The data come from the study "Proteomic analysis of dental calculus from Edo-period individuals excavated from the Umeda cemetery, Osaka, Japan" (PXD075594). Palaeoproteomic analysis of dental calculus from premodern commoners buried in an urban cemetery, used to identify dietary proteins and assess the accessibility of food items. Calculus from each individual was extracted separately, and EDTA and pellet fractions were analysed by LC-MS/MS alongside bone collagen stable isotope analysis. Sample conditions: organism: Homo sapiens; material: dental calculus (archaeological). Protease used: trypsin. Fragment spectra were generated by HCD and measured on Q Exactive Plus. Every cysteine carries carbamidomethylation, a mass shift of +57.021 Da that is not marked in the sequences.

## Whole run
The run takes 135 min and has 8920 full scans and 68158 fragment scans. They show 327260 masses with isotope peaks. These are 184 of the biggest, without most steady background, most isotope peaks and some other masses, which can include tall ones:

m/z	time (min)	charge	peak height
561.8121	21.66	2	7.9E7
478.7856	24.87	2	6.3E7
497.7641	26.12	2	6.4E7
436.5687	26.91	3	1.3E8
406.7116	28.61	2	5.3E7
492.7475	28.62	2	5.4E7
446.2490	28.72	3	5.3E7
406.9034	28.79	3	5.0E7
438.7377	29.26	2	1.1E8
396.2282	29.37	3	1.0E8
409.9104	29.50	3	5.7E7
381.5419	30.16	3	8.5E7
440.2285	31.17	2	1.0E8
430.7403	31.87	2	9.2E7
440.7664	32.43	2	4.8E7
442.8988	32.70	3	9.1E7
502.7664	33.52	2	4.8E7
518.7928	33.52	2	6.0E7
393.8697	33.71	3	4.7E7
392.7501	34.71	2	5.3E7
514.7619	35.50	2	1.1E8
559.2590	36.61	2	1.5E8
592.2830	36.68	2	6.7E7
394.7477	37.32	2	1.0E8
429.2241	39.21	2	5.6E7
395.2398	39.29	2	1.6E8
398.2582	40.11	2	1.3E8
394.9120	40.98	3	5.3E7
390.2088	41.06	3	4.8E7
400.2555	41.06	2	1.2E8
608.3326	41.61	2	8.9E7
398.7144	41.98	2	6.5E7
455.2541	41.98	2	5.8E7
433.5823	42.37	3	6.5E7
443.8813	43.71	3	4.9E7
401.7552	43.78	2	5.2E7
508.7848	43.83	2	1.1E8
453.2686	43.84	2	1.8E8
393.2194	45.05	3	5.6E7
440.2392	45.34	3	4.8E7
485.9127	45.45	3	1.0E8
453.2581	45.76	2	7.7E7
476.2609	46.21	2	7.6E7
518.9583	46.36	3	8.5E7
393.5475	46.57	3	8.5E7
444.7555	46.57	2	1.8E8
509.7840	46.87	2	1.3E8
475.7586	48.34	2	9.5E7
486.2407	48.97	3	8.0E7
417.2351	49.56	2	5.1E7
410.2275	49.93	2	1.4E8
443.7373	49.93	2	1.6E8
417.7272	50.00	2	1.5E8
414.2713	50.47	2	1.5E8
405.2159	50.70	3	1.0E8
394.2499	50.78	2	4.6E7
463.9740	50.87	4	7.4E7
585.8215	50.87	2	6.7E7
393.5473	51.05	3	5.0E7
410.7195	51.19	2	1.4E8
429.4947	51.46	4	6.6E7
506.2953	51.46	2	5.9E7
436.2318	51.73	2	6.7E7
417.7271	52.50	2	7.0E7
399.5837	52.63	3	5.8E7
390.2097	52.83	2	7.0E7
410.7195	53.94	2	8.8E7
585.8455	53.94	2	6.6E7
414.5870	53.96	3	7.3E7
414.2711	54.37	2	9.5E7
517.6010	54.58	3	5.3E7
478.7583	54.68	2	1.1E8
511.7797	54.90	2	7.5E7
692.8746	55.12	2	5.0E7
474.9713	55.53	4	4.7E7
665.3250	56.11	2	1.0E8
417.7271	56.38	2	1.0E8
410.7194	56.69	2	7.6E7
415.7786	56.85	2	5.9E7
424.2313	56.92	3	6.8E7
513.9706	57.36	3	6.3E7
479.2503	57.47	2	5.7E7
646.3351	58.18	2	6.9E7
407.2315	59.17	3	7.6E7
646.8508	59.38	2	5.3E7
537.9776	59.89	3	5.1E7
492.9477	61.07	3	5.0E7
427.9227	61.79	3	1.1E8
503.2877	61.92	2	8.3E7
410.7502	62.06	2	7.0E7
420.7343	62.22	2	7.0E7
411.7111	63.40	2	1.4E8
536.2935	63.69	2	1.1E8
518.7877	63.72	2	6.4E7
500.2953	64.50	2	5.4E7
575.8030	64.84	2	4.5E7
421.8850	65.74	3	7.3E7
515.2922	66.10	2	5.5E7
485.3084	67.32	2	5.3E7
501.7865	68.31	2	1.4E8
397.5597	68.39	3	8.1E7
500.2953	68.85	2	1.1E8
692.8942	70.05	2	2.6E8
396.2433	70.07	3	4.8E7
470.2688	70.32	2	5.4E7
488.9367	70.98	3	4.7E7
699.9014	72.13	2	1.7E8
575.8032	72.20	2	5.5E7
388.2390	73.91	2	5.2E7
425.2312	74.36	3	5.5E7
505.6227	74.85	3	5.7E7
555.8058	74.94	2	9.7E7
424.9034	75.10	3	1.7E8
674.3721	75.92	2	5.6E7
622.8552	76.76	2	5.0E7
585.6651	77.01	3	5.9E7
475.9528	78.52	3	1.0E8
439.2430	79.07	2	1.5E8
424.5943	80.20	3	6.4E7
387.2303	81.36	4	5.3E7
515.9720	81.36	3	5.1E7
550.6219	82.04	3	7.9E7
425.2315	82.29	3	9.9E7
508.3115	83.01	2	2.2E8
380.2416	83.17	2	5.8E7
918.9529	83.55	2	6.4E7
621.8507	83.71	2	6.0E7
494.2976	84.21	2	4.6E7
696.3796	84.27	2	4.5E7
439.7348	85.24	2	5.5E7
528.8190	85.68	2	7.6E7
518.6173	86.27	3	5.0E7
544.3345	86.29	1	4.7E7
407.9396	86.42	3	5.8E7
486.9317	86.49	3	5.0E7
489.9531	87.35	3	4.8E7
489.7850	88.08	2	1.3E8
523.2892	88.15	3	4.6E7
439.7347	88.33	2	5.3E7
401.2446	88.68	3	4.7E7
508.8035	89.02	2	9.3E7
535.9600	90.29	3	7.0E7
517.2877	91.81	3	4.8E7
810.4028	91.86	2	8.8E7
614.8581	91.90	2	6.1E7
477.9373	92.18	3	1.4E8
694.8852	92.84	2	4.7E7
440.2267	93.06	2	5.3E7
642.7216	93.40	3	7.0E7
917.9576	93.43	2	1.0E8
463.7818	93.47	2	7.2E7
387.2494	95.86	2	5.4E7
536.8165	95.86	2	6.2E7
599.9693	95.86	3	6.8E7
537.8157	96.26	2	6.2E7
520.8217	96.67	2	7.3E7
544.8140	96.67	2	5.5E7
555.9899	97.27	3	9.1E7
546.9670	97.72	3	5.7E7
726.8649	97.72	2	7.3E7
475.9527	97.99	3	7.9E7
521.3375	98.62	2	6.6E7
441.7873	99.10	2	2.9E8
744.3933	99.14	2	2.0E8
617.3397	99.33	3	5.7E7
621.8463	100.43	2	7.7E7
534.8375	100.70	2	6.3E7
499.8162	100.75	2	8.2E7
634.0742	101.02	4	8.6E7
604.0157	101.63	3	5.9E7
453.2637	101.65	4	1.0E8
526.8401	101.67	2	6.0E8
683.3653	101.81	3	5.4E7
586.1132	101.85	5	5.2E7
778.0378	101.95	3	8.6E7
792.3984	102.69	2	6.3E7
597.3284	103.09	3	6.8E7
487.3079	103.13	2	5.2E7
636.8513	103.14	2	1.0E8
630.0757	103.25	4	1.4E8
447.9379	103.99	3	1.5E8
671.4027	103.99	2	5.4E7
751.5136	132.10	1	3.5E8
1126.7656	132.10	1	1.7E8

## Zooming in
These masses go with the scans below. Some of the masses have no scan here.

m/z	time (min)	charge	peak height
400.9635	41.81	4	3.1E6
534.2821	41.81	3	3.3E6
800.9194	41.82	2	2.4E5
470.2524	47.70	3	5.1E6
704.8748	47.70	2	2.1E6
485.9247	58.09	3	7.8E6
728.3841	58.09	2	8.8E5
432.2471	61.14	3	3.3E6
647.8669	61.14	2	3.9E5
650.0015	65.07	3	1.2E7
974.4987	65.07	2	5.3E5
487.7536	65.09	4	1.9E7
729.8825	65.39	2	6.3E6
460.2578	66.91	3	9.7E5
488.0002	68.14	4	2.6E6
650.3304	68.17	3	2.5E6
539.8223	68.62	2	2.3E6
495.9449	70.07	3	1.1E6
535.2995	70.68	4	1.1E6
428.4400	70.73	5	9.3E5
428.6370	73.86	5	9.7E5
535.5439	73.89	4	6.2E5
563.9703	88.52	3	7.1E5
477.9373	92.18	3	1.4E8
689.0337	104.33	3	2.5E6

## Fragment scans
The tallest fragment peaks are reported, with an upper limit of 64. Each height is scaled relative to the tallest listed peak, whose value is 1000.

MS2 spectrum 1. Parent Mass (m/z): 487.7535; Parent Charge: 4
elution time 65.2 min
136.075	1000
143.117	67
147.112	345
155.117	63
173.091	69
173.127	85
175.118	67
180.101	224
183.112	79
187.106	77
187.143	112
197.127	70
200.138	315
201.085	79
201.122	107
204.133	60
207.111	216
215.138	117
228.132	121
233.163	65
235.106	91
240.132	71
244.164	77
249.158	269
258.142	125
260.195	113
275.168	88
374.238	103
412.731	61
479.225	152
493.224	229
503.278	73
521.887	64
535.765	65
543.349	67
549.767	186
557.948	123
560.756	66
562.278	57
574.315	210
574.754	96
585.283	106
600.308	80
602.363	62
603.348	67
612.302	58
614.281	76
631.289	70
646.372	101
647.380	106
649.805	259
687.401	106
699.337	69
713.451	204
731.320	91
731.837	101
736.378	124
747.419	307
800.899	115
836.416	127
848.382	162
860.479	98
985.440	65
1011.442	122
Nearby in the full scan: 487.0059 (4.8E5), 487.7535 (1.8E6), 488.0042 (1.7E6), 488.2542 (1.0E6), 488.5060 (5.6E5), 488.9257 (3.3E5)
Annotated peaks: 147.112 = y1; 275.168 = y2; 374.238 = y3; 503.278 = y4; 574.315 = y5; 687.401 = y6; 412.731 = y7^2; 736.378 = y13^2; 800.899 = y14^2; 836.416 = y15^2; 557.948 = y15^3; 612.302 = y16^3; 631.289 = b11^2; 258.142 = y2-NH3; 249.158 = a2; 136.075 = immonium Y
Candidate sequences:
1. IYAESFRGAEHLAEVQK, probability 0.99

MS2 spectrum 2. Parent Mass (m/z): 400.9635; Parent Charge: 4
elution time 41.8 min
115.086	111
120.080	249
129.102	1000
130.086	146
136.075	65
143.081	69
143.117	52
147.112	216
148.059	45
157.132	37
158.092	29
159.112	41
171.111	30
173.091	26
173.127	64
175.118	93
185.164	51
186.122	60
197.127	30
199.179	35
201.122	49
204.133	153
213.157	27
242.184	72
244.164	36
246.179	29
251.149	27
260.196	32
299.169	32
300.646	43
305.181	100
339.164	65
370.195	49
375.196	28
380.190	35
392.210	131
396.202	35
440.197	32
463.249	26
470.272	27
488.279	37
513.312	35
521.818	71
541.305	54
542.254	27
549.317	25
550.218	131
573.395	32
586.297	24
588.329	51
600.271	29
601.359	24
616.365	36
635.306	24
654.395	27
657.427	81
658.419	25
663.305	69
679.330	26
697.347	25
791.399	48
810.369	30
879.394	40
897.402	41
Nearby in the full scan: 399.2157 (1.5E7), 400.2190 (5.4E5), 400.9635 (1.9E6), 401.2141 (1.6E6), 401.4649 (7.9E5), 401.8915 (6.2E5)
Annotated peaks: 147.112 = y1; 204.133 = y2; 305.181 = y3; 392.210 = y4; 463.249 = y5; 697.347 = y7; 242.184 = b2; 791.399 = b7; 396.202 = b7^2; 129.102 = y1-H2O; 130.086 = y1-NH3; 186.122 = y2-H2O; 679.330 = y7-H2O; 380.190 = internal EHI; 550.218 = internal PGEEH; 663.305 = internal PGEEHI; 120.080 = immonium F
Candidate sequences:
1. IKPGEEHIFSASTGK, probability 0.99

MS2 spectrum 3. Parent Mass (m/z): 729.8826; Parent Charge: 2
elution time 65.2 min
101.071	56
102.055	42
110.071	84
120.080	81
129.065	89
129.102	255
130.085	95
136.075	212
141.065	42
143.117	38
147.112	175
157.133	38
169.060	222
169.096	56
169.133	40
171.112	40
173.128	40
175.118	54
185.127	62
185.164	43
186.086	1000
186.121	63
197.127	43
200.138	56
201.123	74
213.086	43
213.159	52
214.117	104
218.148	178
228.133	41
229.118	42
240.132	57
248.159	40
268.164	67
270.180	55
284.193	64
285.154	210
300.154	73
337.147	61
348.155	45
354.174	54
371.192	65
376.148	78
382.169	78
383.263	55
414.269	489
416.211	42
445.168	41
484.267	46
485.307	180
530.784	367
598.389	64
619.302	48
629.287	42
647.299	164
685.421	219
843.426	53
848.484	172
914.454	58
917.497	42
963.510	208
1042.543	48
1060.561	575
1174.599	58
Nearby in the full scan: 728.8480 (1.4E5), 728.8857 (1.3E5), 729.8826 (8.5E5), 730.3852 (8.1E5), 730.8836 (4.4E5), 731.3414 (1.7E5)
Annotated peaks: 147.112 = y1; 218.148 = y2; 414.269 = y4; 485.307 = y5; 598.389 = y6; 685.421 = y7; 848.484 = y8; 963.510 = y9; 1060.561 = y10; 530.784 = y10^2; 1174.599 = y11; 186.086 = b2; 285.154 = b3; 129.102 = y1-H2O; 130.085 = y1-NH3; 200.138 = y2-H2O; 201.123 = y2-NH3; 1042.543 = y10-H2O; 169.060 = b2-NH3; 382.169 = b4-NH3; 143.117 = internal VA-CO; 157.133 = internal LA-CO; 169.096 = internal AP; 169.133 = internal PV-CO; 171.112 = internal VA; 185.127 = internal LA; 186.121 = internal VN-CO; 197.127 = internal PV; 213.086 = internal PD; 214.117 = internal VN; 228.133 = internal QV; 268.164 = internal APV; 376.148 = internal PDY; 647.299 = internal PDYSLA; 101.071 = immonium Q; 136.075 = immonium Y
Candidate sequences:
1. GQVNPDYSLAPVAK, probability 0.99

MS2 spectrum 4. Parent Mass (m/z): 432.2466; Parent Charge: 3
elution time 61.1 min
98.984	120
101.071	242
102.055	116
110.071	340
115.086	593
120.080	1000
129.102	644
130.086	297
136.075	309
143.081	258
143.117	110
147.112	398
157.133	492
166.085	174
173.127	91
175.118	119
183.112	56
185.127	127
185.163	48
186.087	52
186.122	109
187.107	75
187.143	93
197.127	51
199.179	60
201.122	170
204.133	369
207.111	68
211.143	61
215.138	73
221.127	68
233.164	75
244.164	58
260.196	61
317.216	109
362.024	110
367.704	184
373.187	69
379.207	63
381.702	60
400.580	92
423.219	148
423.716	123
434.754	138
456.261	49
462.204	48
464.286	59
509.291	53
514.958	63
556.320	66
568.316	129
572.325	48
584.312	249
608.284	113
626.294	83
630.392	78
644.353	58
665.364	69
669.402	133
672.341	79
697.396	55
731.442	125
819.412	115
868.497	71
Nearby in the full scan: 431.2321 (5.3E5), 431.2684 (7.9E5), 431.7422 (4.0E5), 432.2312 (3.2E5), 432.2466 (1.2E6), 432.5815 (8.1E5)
Annotated peaks: 147.112 = y1; 204.133 = y2; 317.216 = y3; 464.286 = y4; 731.442 = y7; 868.497 = y8; 434.754 = y8^2; 143.081 = b2; 129.102 = y1-H2O; 130.086 = y1-NH3; 186.122 = y2-H2O; 187.107 = y2-NH3; 568.316 = y11-NH3^2; 115.086 = a2; 186.087 = internal QG; 211.143 = internal PL; 101.071 = immonium Q; 110.071 = immonium H; 120.080 = immonium F
Candidate sequences:
1. AAQGVHGPLFIGK, probability 0.99

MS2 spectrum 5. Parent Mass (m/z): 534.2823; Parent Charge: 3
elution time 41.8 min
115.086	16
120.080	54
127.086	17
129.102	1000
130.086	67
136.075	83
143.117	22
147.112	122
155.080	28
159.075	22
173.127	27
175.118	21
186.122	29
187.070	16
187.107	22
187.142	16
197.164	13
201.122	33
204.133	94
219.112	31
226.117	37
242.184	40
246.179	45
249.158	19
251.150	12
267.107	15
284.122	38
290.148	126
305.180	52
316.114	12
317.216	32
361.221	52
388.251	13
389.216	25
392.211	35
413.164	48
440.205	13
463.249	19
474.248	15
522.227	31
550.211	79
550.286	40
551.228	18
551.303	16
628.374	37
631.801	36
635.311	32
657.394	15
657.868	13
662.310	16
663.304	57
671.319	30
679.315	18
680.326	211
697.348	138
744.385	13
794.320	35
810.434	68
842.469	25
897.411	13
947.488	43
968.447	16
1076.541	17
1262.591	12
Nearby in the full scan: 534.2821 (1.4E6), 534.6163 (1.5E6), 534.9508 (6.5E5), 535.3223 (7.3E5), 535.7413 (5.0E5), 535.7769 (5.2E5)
Same neutral mass as scan 2, in a different charge state and at about the same time. Recurring here: that scan's b2, y1, y2, y3, y4, y5 and y7.
Annotated peaks: 147.112 = y1; 204.133 = y2; 305.180 = y3; 392.211 = y4; 463.249 = y5; 697.348 = y7; 810.434 = y8; 947.488 = y9; 474.248 = y9^2; 1262.591 = y12; 631.801 = y12^2; 680.326 = y13^2; 242.184 = b2; 129.102 = y1-H2O; 130.086 = y1-NH3; 186.122 = y2-H2O; 187.107 = y2-NH3; 671.319 = y13-H2O^2; 284.122 = internal PGE; 316.114 = internal GEE; 413.164 = internal PGEE; 663.304 = internal PGEEHI; 120.080 = immonium F
Candidate sequences:
1. IKPGEEHIFSASTGK, probability 0.99

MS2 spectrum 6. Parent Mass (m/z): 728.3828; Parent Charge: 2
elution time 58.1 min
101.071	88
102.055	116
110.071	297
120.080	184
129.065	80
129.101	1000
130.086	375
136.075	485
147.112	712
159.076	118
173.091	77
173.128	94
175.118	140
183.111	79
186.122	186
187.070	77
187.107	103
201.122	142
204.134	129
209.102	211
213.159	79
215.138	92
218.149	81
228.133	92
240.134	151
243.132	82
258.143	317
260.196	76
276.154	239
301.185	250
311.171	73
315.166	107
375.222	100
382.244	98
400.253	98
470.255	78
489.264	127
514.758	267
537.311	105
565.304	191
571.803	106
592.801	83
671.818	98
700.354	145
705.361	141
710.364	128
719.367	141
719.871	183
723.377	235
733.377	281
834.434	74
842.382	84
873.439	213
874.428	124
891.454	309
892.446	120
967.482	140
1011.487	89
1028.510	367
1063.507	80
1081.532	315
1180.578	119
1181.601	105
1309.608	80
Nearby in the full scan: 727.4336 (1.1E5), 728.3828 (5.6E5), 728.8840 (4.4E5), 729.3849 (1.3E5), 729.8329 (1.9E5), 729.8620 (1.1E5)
Annotated peaks: 147.112 = y1; 276.154 = y2; 375.222 = y3; 489.264 = y4; 733.377 = y6; 834.434 = y7; 891.454 = y8; 1028.510 = y9; 514.758 = y9^2; 592.801 = y11^2; 565.304 = b6; 723.377 = b8; 967.482 = b10; 1081.532 = b11; 129.101 = y1-H2O; 130.086 = y1-NH3; 258.143 = y2-H2O; 873.439 = y8-H2O; 874.428 = y8-NH3; 1011.487 = y9-NH3; 311.171 = b4-H2O; 705.361 = b8-H2O; 537.311 = a6; 719.367 = p-H2O^2; 719.871 = p-NH3^2; 159.076 = internal GT; 315.166 = internal GTGV; 102.055 = immonium E; 110.071 = immonium H; 120.080 = immonium F
Candidate sequences:
1. LGTGVHGTPFNVEK, probability 0.99

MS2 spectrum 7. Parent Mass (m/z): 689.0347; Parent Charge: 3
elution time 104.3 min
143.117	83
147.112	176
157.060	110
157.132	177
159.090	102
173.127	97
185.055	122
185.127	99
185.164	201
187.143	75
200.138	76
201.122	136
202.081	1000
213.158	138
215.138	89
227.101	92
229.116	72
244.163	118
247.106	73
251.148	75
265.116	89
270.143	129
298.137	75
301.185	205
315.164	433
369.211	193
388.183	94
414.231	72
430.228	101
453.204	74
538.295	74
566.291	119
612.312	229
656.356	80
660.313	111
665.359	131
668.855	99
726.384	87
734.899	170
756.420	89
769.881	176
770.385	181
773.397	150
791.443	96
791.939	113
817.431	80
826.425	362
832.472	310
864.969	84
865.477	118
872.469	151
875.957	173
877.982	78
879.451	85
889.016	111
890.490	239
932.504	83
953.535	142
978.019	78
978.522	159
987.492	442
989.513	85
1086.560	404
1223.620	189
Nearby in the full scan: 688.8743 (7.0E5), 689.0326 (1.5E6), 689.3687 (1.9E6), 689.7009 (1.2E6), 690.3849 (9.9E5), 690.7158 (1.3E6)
Annotated peaks: 147.112 = y1; 244.163 = y2; 301.185 = y3; 430.228 = y4; 660.313 = y6; 773.397 = y7; 872.469 = y8; 987.492 = y9; 1086.560 = y10; 1223.620 = y11; 612.312 = y11^2; 668.855 = y12^2; 769.881 = y14^2; 826.425 = y15^2; 875.957 = y16^2; 932.504 = y17^2; 989.513 = y18^2; 202.081 = b2; 315.164 = b3; 414.231 = b4; 185.055 = b2-NH3; 298.137 = b3-NH3; 173.127 = internal IS-CO; 185.164 = internal LV-CO; 187.143 = internal LT-CO; 201.122 = internal IS; 213.158 = internal LV; 215.138 = internal LT; 229.116 = internal DL; 251.148 = internal LH; 453.204 = internal SDLH; 770.385 = y14^2 iso1
Candidate sequences:
1. SNLVISDLHVDVLTEEGPK, probability 0.99

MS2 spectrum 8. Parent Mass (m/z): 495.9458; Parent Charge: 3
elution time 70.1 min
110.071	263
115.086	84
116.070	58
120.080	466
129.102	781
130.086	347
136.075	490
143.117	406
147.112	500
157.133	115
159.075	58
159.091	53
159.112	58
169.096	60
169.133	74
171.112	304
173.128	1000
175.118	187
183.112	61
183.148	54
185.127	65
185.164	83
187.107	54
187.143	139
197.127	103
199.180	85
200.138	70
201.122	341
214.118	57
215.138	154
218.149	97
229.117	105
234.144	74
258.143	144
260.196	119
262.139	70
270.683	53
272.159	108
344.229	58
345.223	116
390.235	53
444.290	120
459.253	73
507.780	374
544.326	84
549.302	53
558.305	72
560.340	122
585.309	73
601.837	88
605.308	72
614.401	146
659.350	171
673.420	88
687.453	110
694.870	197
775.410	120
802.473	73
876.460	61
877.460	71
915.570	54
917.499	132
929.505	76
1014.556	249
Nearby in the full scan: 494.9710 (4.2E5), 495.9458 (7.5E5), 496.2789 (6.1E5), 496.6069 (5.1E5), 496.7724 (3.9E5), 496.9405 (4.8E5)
Annotated peaks: 147.112 = y1; 234.144 = y2; 687.453 = y6; 344.229 = y6^2; 802.473 = y7; 917.499 = y8; 459.253 = y8^2; 1014.556 = y9; 507.780 = y9^2; 558.305 = y10^2; 201.122 = b2; 258.143 = b3; 129.102 = y1-H2O; 130.086 = y1-NH3; 549.302 = y10-H2O^2; 183.112 = b2-H2O; 173.128 = a2; 272.159 = internal GLT
Candidate sequences:
1. SLGLTPDDVRVVSK, probability 0.99

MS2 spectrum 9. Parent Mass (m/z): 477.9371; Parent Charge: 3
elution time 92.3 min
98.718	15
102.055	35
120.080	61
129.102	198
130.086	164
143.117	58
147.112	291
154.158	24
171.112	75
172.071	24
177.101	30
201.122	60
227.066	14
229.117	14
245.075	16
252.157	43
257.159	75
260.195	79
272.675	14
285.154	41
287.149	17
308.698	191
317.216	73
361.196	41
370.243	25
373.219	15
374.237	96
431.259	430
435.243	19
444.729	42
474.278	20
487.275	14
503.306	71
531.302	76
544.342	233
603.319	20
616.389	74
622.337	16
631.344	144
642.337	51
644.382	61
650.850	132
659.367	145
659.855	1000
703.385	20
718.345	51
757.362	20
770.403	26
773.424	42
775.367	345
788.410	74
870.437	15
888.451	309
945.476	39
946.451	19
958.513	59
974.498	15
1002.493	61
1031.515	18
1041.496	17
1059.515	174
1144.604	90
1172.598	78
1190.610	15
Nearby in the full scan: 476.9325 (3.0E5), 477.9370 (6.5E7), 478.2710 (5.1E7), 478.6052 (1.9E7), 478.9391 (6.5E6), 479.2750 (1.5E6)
Annotated peaks: 147.112 = y1; 260.195 = y2; 503.306 = y4; 252.157 = y4^2; 616.389 = y5; 308.698 = y5^2; 373.219 = y6^2; 487.275 = y8^2; 1172.598 = b10; 129.102 = y1-H2O; 130.086 = y1-NH3; 102.055 = immonium E
Candidate sequences:
1. VLVM(ox)LDELGWIK, probability 0.50

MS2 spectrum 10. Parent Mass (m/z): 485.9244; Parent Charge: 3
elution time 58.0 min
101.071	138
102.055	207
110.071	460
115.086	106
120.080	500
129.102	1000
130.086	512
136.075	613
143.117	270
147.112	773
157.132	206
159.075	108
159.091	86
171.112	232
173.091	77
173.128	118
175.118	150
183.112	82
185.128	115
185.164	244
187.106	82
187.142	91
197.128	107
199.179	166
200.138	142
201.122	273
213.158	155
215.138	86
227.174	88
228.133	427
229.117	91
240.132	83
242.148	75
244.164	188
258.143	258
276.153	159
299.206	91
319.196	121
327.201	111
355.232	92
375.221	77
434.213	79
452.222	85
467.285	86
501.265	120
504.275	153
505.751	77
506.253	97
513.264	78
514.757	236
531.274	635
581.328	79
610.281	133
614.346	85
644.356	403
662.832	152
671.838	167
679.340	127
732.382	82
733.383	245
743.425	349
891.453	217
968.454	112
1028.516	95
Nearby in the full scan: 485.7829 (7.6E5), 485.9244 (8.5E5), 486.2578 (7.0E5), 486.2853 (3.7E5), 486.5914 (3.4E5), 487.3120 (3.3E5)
Same neutral mass as scan 6, in a different charge state and at about the same time. The peaks in common include scan 6's y1, y2, y3, y6, y8, y9 and y9^2.
Annotated peaks: 147.112 = y1; 276.153 = y2; 375.221 = y3; 733.383 = y6; 891.453 = y8; 1028.516 = y9; 514.757 = y9^2; 671.838 = y13^2; 171.112 = b2; 129.102 = y1-H2O; 130.086 = y1-NH3; 258.143 = y2-H2O; 505.751 = y9-H2O^2; 662.832 = y13-H2O^2; 143.117 = a2; 244.164 = a3; 102.055 = immonium E; 110.071 = immonium H; 120.080 = immonium F; 506.253 = y9-H2O^2 iso1
Candidate sequences:
1. LGTGVHGTPFNVEK, probability 0.99

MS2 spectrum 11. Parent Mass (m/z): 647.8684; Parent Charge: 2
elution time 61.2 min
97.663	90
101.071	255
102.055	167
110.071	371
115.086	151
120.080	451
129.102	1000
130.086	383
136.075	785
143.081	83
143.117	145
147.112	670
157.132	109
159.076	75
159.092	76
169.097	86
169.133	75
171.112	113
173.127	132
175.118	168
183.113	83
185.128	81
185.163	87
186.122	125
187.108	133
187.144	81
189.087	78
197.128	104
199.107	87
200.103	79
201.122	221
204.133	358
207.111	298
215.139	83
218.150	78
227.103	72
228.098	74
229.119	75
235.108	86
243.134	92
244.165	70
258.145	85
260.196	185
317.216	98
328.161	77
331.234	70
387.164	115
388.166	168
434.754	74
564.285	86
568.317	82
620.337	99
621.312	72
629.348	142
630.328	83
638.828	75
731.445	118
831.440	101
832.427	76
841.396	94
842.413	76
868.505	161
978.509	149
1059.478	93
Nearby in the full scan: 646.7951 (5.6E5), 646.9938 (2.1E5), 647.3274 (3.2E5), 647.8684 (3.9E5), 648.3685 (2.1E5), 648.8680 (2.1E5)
Same neutral mass as scan 4, in a different charge state and at about the same time. Recurring here: that scan's b2, y1, y2, y3, y7, y8 and y8^2.
Annotated peaks: 147.112 = y1; 204.133 = y2; 317.216 = y3; 731.445 = y7; 868.505 = y8; 434.754 = y8^2; 143.081 = b2; 328.161 = b4; 564.285 = b6; 621.312 = b7; 831.440 = b9; 978.509 = b10; 129.102 = y1-H2O; 130.086 = y1-NH3; 186.122 = y2-H2O; 187.108 = y2-NH3; 568.317 = y11-NH3^2; 115.086 = a2; 101.071 = immonium Q; 110.071 = immonium H; 120.080 = immonium F
Candidate sequences:
1. AAQGVHGPLFIGK, probability 0.99

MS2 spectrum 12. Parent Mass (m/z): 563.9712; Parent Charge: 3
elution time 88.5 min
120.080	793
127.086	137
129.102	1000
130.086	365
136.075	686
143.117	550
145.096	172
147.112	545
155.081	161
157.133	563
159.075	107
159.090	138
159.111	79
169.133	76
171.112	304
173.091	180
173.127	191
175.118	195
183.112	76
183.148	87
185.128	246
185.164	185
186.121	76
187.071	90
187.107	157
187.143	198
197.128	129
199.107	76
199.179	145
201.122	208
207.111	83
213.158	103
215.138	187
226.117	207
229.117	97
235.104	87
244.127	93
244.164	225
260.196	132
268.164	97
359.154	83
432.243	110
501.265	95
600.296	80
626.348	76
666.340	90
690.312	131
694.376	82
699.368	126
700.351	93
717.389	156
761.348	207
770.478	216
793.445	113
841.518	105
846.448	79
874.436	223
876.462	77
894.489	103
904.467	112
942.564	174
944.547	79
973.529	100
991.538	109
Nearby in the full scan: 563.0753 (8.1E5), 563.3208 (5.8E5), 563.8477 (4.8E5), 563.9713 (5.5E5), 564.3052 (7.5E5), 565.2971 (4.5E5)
Annotated peaks: 147.112 = y1; 260.196 = y2; 793.445 = y7; 894.489 = y8; 991.538 = y9; 171.112 = b2; 600.296 = b6; 699.368 = b7; 129.102 = y1-H2O; 130.086 = y1-NH3; 973.529 = y9-H2O; 694.376 = y13-NH3^2; 199.107 = b4-NH3^2; 143.117 = a2; 268.164 = internal AVP; 359.154 = internal DKN(deam); 120.080 = immonium F
Candidate sequences:
1. AVDKN(deam)AVPTGTDLFLK, probability 0.85

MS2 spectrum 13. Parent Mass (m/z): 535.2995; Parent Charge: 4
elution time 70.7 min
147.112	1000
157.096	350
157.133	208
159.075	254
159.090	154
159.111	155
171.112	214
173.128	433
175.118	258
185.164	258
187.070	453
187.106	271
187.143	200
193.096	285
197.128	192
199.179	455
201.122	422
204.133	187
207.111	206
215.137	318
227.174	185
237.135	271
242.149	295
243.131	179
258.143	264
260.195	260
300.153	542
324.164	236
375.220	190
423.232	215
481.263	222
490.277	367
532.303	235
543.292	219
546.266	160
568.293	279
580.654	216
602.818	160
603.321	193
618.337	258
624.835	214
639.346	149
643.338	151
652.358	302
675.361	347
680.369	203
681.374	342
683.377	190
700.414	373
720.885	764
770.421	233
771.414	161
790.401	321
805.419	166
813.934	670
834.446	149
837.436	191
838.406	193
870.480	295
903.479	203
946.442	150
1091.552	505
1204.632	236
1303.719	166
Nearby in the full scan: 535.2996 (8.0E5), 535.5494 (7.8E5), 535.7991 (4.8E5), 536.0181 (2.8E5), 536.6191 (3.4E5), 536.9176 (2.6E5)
Annotated peaks: 147.112 = y1; 375.220 = y3; 838.406 = y7; 1091.552 = y9; 1204.632 = y10; 602.818 = y10^2; 1303.719 = y11; 652.358 = y11^2; 720.885 = y12^2; 770.421 = y13^2; 813.934 = y14^2; 870.480 = y15^2; 580.654 = y15^3; 680.369 = y18^3; 157.096 = b2; 805.419 = y14-NH3^2; 258.143 = a3; 300.153 = internal GEL; 324.164 = internal SVH; 423.232 = internal SVHV; 603.321 = y10^2 iso1
Candidate sequences:
1. VGELISVHVIPRPHNDVEK, probability 0.99

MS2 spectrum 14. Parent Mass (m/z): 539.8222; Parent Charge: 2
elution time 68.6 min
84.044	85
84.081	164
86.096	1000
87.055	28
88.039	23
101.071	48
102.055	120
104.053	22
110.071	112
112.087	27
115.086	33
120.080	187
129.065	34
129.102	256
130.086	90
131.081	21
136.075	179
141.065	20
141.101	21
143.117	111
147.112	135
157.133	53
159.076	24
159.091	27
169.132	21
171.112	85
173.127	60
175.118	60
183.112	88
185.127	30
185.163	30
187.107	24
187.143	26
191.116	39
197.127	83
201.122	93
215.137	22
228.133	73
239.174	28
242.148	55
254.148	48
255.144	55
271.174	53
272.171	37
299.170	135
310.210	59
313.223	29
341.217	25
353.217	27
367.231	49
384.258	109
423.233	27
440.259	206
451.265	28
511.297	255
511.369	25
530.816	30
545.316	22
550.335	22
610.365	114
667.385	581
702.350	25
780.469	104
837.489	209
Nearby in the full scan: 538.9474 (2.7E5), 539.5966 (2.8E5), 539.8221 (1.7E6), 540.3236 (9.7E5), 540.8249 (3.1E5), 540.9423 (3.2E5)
Annotated peaks: 175.118 = y1; 272.171 = y2; 440.259 = y4; 511.297 = y5; 610.365 = y6; 667.385 = y7; 780.469 = y8; 837.489 = y9; 129.065 = b2; 242.148 = b3; 299.170 = b4; 255.144 = y2-NH3; 423.233 = y4-NH3; 451.265 = b6-H2O; 550.335 = b7-H2O; 101.071 = a2; 271.174 = a4; 530.816 = p-H2O^2; 143.117 = internal GL-CO; 171.112 = internal GL; 228.133 = internal GLG; 341.217 = internal GLGL; 86.096 = immonium L/I; 112.087 = immonium R-NH3
Candidate sequences:
1. AGLGLGVAPAPR, probability 0.99

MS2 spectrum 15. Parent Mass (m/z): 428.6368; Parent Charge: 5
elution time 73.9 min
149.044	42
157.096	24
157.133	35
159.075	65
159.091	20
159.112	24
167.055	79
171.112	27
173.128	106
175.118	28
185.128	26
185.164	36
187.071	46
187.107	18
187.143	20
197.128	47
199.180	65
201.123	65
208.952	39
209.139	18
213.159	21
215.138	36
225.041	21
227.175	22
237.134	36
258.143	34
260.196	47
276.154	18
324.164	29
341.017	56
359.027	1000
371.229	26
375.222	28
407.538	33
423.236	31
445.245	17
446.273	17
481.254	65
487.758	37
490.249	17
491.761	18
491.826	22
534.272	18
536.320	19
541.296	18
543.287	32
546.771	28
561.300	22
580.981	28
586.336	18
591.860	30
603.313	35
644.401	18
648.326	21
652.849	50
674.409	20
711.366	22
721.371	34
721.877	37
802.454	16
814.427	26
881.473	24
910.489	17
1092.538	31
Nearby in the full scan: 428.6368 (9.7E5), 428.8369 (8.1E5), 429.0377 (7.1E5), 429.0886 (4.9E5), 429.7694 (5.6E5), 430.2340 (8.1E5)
Compared with scan 13, the neutral mass is about 0.98 Da heavier. Shared peaks include that scan's b2 and y3. Moved by the same mass, divided by the ion's charge: scan 13's y9 to 1092.538, y10^2 to 603.313, y11^2 to 652.849, y12^2 to 721.371, y14^2 to 814.427.
Annotated peaks: 276.154 = y2; 375.222 = y3; 490.249 = y4; 1092.538 = y9; 546.771 = y9^2; 603.313 = y10^2; 652.849 = y11^2; 721.371 = y12^2; 481.254 = y12^3; 814.427 = y14^2; 543.287 = y14^3; 580.981 = y15^3; 157.096 = b2; 258.143 = a3; 721.877 = y12^2 iso1
Candidate sequences:
1. VGELISVHVIPRPHN(deam)DVEK, probability 0.85

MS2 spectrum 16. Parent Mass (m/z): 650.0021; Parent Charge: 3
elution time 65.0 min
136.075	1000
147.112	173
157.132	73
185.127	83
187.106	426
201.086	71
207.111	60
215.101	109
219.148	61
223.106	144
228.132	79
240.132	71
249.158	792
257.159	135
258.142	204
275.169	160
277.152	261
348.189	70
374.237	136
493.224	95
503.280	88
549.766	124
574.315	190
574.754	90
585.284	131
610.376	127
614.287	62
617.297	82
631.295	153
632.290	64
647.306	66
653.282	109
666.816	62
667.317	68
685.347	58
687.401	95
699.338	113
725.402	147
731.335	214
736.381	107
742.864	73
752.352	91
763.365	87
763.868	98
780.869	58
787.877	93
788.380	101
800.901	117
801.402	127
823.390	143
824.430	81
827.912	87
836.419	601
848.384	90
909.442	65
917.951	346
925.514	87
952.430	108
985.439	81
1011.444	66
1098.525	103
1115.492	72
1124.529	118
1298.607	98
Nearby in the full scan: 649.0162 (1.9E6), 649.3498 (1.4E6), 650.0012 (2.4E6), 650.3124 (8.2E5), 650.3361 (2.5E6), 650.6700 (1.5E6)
Same neutral mass as scan 1, at another charge and at about the same time. Shared peaks include scan 1's y2, y3, y4, y5, y6, y13^2, y14^2 and y15^2.
Annotated peaks: 147.112 = y1; 275.169 = y2; 374.237 = y3; 503.280 = y4; 574.315 = y5; 687.401 = y6; 736.381 = y13^2; 800.901 = y14^2; 836.419 = y15^2; 917.951 = y16^2; 277.152 = b2; 348.189 = b3; 1124.529 = b10; 631.295 = b11^2; 787.877 = b14^2; 257.159 = y2-H2O; 258.142 = y2-NH3; 827.912 = y15-NH3^2; 909.442 = y16-NH3^2; 249.158 = a2; 157.132 = internal LA-CO; 185.127 = internal LA; 201.086 = internal AE; 228.132 = internal VQ; 136.075 = immonium Y; 788.380 = b14^2 iso1; 801.402 = y14^2 iso1
Candidate sequences:
1. IYAESFRGAEHLAEVQK, probability 0.99

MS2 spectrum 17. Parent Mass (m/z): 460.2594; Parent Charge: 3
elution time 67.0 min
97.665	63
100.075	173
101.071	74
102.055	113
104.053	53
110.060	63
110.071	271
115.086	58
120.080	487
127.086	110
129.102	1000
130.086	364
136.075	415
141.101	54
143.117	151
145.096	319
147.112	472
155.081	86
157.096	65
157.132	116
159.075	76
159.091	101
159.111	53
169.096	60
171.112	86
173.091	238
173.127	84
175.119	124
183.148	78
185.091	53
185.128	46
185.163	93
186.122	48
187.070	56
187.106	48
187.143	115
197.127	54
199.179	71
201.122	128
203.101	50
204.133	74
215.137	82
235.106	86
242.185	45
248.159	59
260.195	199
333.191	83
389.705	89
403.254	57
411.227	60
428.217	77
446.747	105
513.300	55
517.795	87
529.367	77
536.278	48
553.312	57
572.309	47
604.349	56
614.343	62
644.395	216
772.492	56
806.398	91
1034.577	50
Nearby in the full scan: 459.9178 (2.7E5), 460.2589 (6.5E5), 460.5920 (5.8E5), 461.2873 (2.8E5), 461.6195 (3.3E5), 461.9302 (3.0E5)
Annotated peaks: 147.112 = y1; 260.195 = y2; 529.367 = y5; 644.395 = y6; 772.492 = y7; 1034.577 = y9; 517.795 = y9^2; 553.312 = y10^2; 173.091 = b2; 129.102 = y1-H2O; 130.086 = y1-NH3; 242.185 = y2-H2O; 155.081 = b2-H2O; 145.096 = a2; 120.080 = immonium F
Candidate sequences:
1. ATTADFKN(deam)GLVLK, probability 0.99

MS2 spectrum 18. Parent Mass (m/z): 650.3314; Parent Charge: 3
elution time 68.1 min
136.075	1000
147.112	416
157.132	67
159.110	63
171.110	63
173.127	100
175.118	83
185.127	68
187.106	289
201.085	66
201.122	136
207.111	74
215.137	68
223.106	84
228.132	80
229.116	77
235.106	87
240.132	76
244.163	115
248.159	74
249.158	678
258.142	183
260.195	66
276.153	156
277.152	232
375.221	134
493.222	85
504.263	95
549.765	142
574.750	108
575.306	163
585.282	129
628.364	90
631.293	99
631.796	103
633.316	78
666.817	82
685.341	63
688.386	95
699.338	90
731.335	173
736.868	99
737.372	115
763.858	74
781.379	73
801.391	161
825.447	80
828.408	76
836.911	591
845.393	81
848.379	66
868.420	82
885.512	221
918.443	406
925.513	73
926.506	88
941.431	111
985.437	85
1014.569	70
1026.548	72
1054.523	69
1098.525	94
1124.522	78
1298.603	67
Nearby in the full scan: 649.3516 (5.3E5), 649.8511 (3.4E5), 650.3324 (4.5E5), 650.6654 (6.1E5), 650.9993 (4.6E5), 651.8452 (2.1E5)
Compared with scan 1, this peptide measures about 0.99 Da heavier. The peaks in common include that scan's b11^2 and y1. Shifted by that mass: scan 1's y2 to 276.153, y3 to 375.221, y4 to 504.263, y5 to 575.306, y6 to 688.386.
Annotated peaks: 147.112 = y1; 276.153 = y2; 375.221 = y3; 504.263 = y4; 575.306 = y5; 688.386 = y6; 825.447 = y7; 736.868 = y13^2; 801.391 = y14^2; 836.911 = y15^2; 918.443 = y16^2; 277.152 = b2; 1124.522 = b10; 631.293 = b11^2; 258.142 = y2-H2O; 828.408 = b15-H2O^2; 249.158 = a2; 157.132 = internal LA-CO; 185.127 = internal LA; 201.085 = internal AE; 201.122 = internal EV-CO; 207.111 = internal YA-CO; 229.116 = internal EV; 235.106 = internal YA; 136.075 = immonium Y; 631.796 = b11^2 iso1; 737.372 = y13^2 iso1
Candidate sequences:
1. IYAESFRGAEHLAEVQ(deam)K, probability 0.99

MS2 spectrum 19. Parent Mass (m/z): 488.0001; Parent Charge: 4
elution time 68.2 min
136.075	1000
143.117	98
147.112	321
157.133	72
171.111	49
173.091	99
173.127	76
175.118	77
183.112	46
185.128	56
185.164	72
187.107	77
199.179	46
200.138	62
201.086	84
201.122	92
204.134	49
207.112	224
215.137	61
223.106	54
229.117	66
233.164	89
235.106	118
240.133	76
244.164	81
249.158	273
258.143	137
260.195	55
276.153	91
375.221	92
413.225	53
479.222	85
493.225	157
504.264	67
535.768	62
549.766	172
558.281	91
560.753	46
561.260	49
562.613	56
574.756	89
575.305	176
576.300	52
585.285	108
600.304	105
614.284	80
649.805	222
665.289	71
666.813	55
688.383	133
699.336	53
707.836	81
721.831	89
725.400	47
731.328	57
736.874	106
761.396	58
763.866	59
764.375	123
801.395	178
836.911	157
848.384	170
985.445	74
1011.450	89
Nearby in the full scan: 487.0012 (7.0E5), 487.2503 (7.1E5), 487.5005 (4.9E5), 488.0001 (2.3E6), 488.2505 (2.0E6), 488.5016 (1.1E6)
Same neutral mass as scan 18, in a different charge state and at about the same time. Recurring here: scan 18's y2, y3, y4, y5, y6, y13^2, y14^2 and y15^2.
Annotated peaks: 147.112 = y1; 276.153 = y2; 375.221 = y3; 504.264 = y4; 575.305 = y5; 688.383 = y6; 413.225 = y7^2; 736.874 = y13^2; 801.395 = y14^2; 836.911 = y15^2; 558.281 = y15^3; 258.143 = y2-H2O; 249.158 = a2; 136.075 = immonium Y
Candidate sequences:
1. IYAESFRGAEHLAEVQ(deam)K, probability 0.99

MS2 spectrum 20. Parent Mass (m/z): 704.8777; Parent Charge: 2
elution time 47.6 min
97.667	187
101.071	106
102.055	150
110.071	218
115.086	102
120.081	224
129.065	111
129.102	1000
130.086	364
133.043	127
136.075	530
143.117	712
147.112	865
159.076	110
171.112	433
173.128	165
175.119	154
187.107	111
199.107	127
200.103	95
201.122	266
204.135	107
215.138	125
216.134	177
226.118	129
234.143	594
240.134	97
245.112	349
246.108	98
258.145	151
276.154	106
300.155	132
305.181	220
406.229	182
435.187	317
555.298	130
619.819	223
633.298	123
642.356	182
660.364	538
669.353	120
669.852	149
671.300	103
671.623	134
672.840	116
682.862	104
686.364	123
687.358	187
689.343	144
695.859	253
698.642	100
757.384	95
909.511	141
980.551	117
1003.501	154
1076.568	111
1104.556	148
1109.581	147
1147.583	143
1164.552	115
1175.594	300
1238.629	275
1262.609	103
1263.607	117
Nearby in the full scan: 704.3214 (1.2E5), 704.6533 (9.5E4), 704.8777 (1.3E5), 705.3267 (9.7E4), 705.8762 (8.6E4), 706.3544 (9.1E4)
Annotated peaks: 147.112 = y1; 234.143 = y2; 305.181 = y3; 406.229 = y4; 909.511 = y8; 980.551 = y9; 1109.581 = y10; 555.298 = y10^2; 1238.629 = y11; 619.819 = y11^2; 669.353 = y12^2; 171.112 = b2; 300.155 = b3; 757.384 = b7; 1003.501 = b9; 1104.556 = b10; 1175.594 = b11; 1262.609 = b12; 129.102 = y1-H2O; 130.086 = y1-NH3; 216.134 = y2-H2O; 143.117 = a2; 1076.568 = a10; 695.859 = p-H2O^2; 159.076 = internal AS; 173.128 = internal VT-CO; 201.122 = internal VT; 102.055 = immonium E; 120.081 = immonium F; 669.852 = y12^2 iso1; 1263.607 = b12 iso1
Candidate sequences:
1. AVEEATRFVTASK, probability 0.99

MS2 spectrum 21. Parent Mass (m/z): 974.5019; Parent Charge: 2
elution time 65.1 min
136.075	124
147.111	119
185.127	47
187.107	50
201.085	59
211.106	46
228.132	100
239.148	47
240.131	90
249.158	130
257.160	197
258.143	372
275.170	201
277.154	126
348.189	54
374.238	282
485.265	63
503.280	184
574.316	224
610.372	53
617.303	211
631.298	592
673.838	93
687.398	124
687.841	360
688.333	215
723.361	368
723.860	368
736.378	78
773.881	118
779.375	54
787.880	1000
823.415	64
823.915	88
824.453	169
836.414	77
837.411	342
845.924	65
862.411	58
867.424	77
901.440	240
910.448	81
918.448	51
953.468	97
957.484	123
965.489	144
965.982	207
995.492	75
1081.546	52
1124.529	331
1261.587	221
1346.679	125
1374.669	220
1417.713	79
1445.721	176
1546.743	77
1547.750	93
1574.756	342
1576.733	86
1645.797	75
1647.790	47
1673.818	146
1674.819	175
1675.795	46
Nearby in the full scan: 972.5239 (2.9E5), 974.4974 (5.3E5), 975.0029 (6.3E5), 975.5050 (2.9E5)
The same neutral mass as scan 1, in a different charge state and at about the same time. Shared peaks include that scan's y1, y2, y3, y4, y5, y6, y13^2 and y15^2.
Annotated peaks: 147.111 = y1; 275.170 = y2; 374.238 = y3; 503.280 = y4; 574.316 = y5; 687.398 = y6; 824.453 = y7; 1081.546 = y10; 736.378 = y13^2; 836.414 = y15^2; 277.154 = b2; 348.189 = b3; 867.424 = b7; 995.492 = b9; 1124.529 = b10; 1261.587 = b11; 631.298 = b11^2; 1374.669 = b12; 687.841 = b12^2; 1445.721 = b13; 723.361 = b13^2; 1574.756 = b14; 787.880 = b14^2; 1673.818 = b15; 837.411 = b15^2; 901.440 = b16^2; 257.160 = y2-H2O; 258.143 = y2-NH3; 485.265 = y4-H2O; 779.375 = b14-NH3^2; 249.158 = a2; 1346.679 = a12; 1417.713 = a13; 965.489 = p-H2O^2; 965.982 = p-NH3^2; 185.127 = internal LA; 201.085 = internal AE; 228.132 = internal VQ; 136.075 = immonium Y; 723.860 = b13^2 iso1; 1674.819 = b15 iso1
Candidate sequences:
1. IYAESFRGAEHLAEVQK, probability 0.99

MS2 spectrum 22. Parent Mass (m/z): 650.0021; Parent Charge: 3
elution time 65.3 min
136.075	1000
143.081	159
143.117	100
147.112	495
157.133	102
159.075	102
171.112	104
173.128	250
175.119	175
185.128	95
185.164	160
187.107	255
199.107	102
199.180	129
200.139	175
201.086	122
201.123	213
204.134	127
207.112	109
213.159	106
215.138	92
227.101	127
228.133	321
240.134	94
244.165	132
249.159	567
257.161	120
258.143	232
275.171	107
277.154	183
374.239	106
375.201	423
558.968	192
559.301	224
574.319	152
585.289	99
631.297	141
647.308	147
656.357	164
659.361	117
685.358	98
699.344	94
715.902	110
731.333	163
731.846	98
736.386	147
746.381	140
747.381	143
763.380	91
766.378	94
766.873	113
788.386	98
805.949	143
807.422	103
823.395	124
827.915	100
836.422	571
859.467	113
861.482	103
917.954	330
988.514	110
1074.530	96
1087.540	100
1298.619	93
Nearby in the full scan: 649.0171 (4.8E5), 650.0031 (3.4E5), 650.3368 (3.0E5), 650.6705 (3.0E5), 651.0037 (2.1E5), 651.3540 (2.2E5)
Same precursor as scan 16 and at about the same time. The peaks in common include scan 16's b11^2, y1, y2, y3, y5, y13^2, y15^2 and y16^2.
Annotated peaks: 147.112 = y1; 275.171 = y2; 374.239 = y3; 574.319 = y5; 736.386 = y13^2; 836.422 = y15^2; 917.954 = y16^2; 277.154 = b2; 631.297 = b11^2; 257.161 = y2-H2O; 258.143 = y2-NH3; 827.915 = y15-NH3^2; 249.159 = a2; 136.075 = immonium Y
Candidate sequences:
1. IYAESFRGAEHLAEVQK, probability 0.99

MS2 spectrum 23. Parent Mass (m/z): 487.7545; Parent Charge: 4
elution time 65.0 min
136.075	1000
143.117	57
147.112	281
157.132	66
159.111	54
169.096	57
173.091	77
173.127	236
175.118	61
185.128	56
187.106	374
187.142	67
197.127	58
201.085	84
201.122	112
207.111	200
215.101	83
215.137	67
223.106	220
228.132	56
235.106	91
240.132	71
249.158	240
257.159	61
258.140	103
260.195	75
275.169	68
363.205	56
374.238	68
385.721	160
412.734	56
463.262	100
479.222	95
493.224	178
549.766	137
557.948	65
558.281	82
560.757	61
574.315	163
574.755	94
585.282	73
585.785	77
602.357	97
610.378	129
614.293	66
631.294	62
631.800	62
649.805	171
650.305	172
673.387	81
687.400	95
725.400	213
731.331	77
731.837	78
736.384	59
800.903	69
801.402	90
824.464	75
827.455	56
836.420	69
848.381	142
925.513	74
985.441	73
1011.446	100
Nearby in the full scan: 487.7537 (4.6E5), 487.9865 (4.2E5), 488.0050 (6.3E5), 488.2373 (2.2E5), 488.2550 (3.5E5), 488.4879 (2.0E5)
The same neutral mass as scan 21, in a different charge state and at about the same time. The peaks in common include that scan's y1, y2, y3, y5, y6, y7, y13^2 and y15^2.
Annotated peaks: 147.112 = y1; 275.169 = y2; 374.238 = y3; 574.315 = y5; 687.400 = y6; 824.464 = y7; 412.734 = y7^2; 736.384 = y13^2; 800.903 = y14^2; 836.420 = y15^2; 557.948 = y15^3; 631.294 = b11^2; 257.159 = y2-H2O; 258.140 = y2-NH3; 249.158 = a2; 136.075 = immonium Y; 558.281 = y15^3 iso1; 631.800 = b11^2 iso1; 801.402 = y14^2 iso1
Candidate sequences:
1. IYAESFRGAEHLAEVQK, probability 0.99

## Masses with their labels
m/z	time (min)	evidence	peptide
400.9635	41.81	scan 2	IKPGEEHIFSASTGK
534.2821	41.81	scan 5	IKPGEEHIFSASTGK
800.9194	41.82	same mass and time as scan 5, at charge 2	IKPGEEHIFSASTGK
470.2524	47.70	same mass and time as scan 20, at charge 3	AVEEATRFVTASK
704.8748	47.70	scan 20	AVEEATRFVTASK
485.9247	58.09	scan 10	LGTGVHGTPFNVEK
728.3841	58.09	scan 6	LGTGVHGTPFNVEK
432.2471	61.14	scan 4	AAQGVHGPLFIGK
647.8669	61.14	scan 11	AAQGVHGPLFIGK
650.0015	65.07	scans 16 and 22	IYAESFRGAEHLAEVQK
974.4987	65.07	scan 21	IYAESFRGAEHLAEVQK
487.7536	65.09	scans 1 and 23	IYAESFRGAEHLAEVQK
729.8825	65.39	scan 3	GQVNPDYSLAPVAK
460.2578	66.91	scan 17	ATTADFKN(deam)GLVLK
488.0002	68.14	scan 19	IYAESFRGAEHLAEVQ(deam)K
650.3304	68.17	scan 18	IYAESFRGAEHLAEVQ(deam)K
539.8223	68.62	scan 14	AGLGLGVAPAPR
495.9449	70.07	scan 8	SLGLTPDDVRVVSK
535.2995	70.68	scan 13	VGELISVHVIPRPHNDVEK
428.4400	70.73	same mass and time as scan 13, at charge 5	VGELISVHVIPRPHNDVEK
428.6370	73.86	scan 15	VGELISVHVIPRPHN(deam)DVEK
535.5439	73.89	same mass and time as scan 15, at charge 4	VGELISVHVIPRPHN(deam)DVEK
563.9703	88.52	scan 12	AVDKN(deam)AVPTGTDLFLK
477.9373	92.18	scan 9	VLVM(ox)LDELGWIK (uncertain)
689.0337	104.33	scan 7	SNLVISDLHVDVLTEEGPK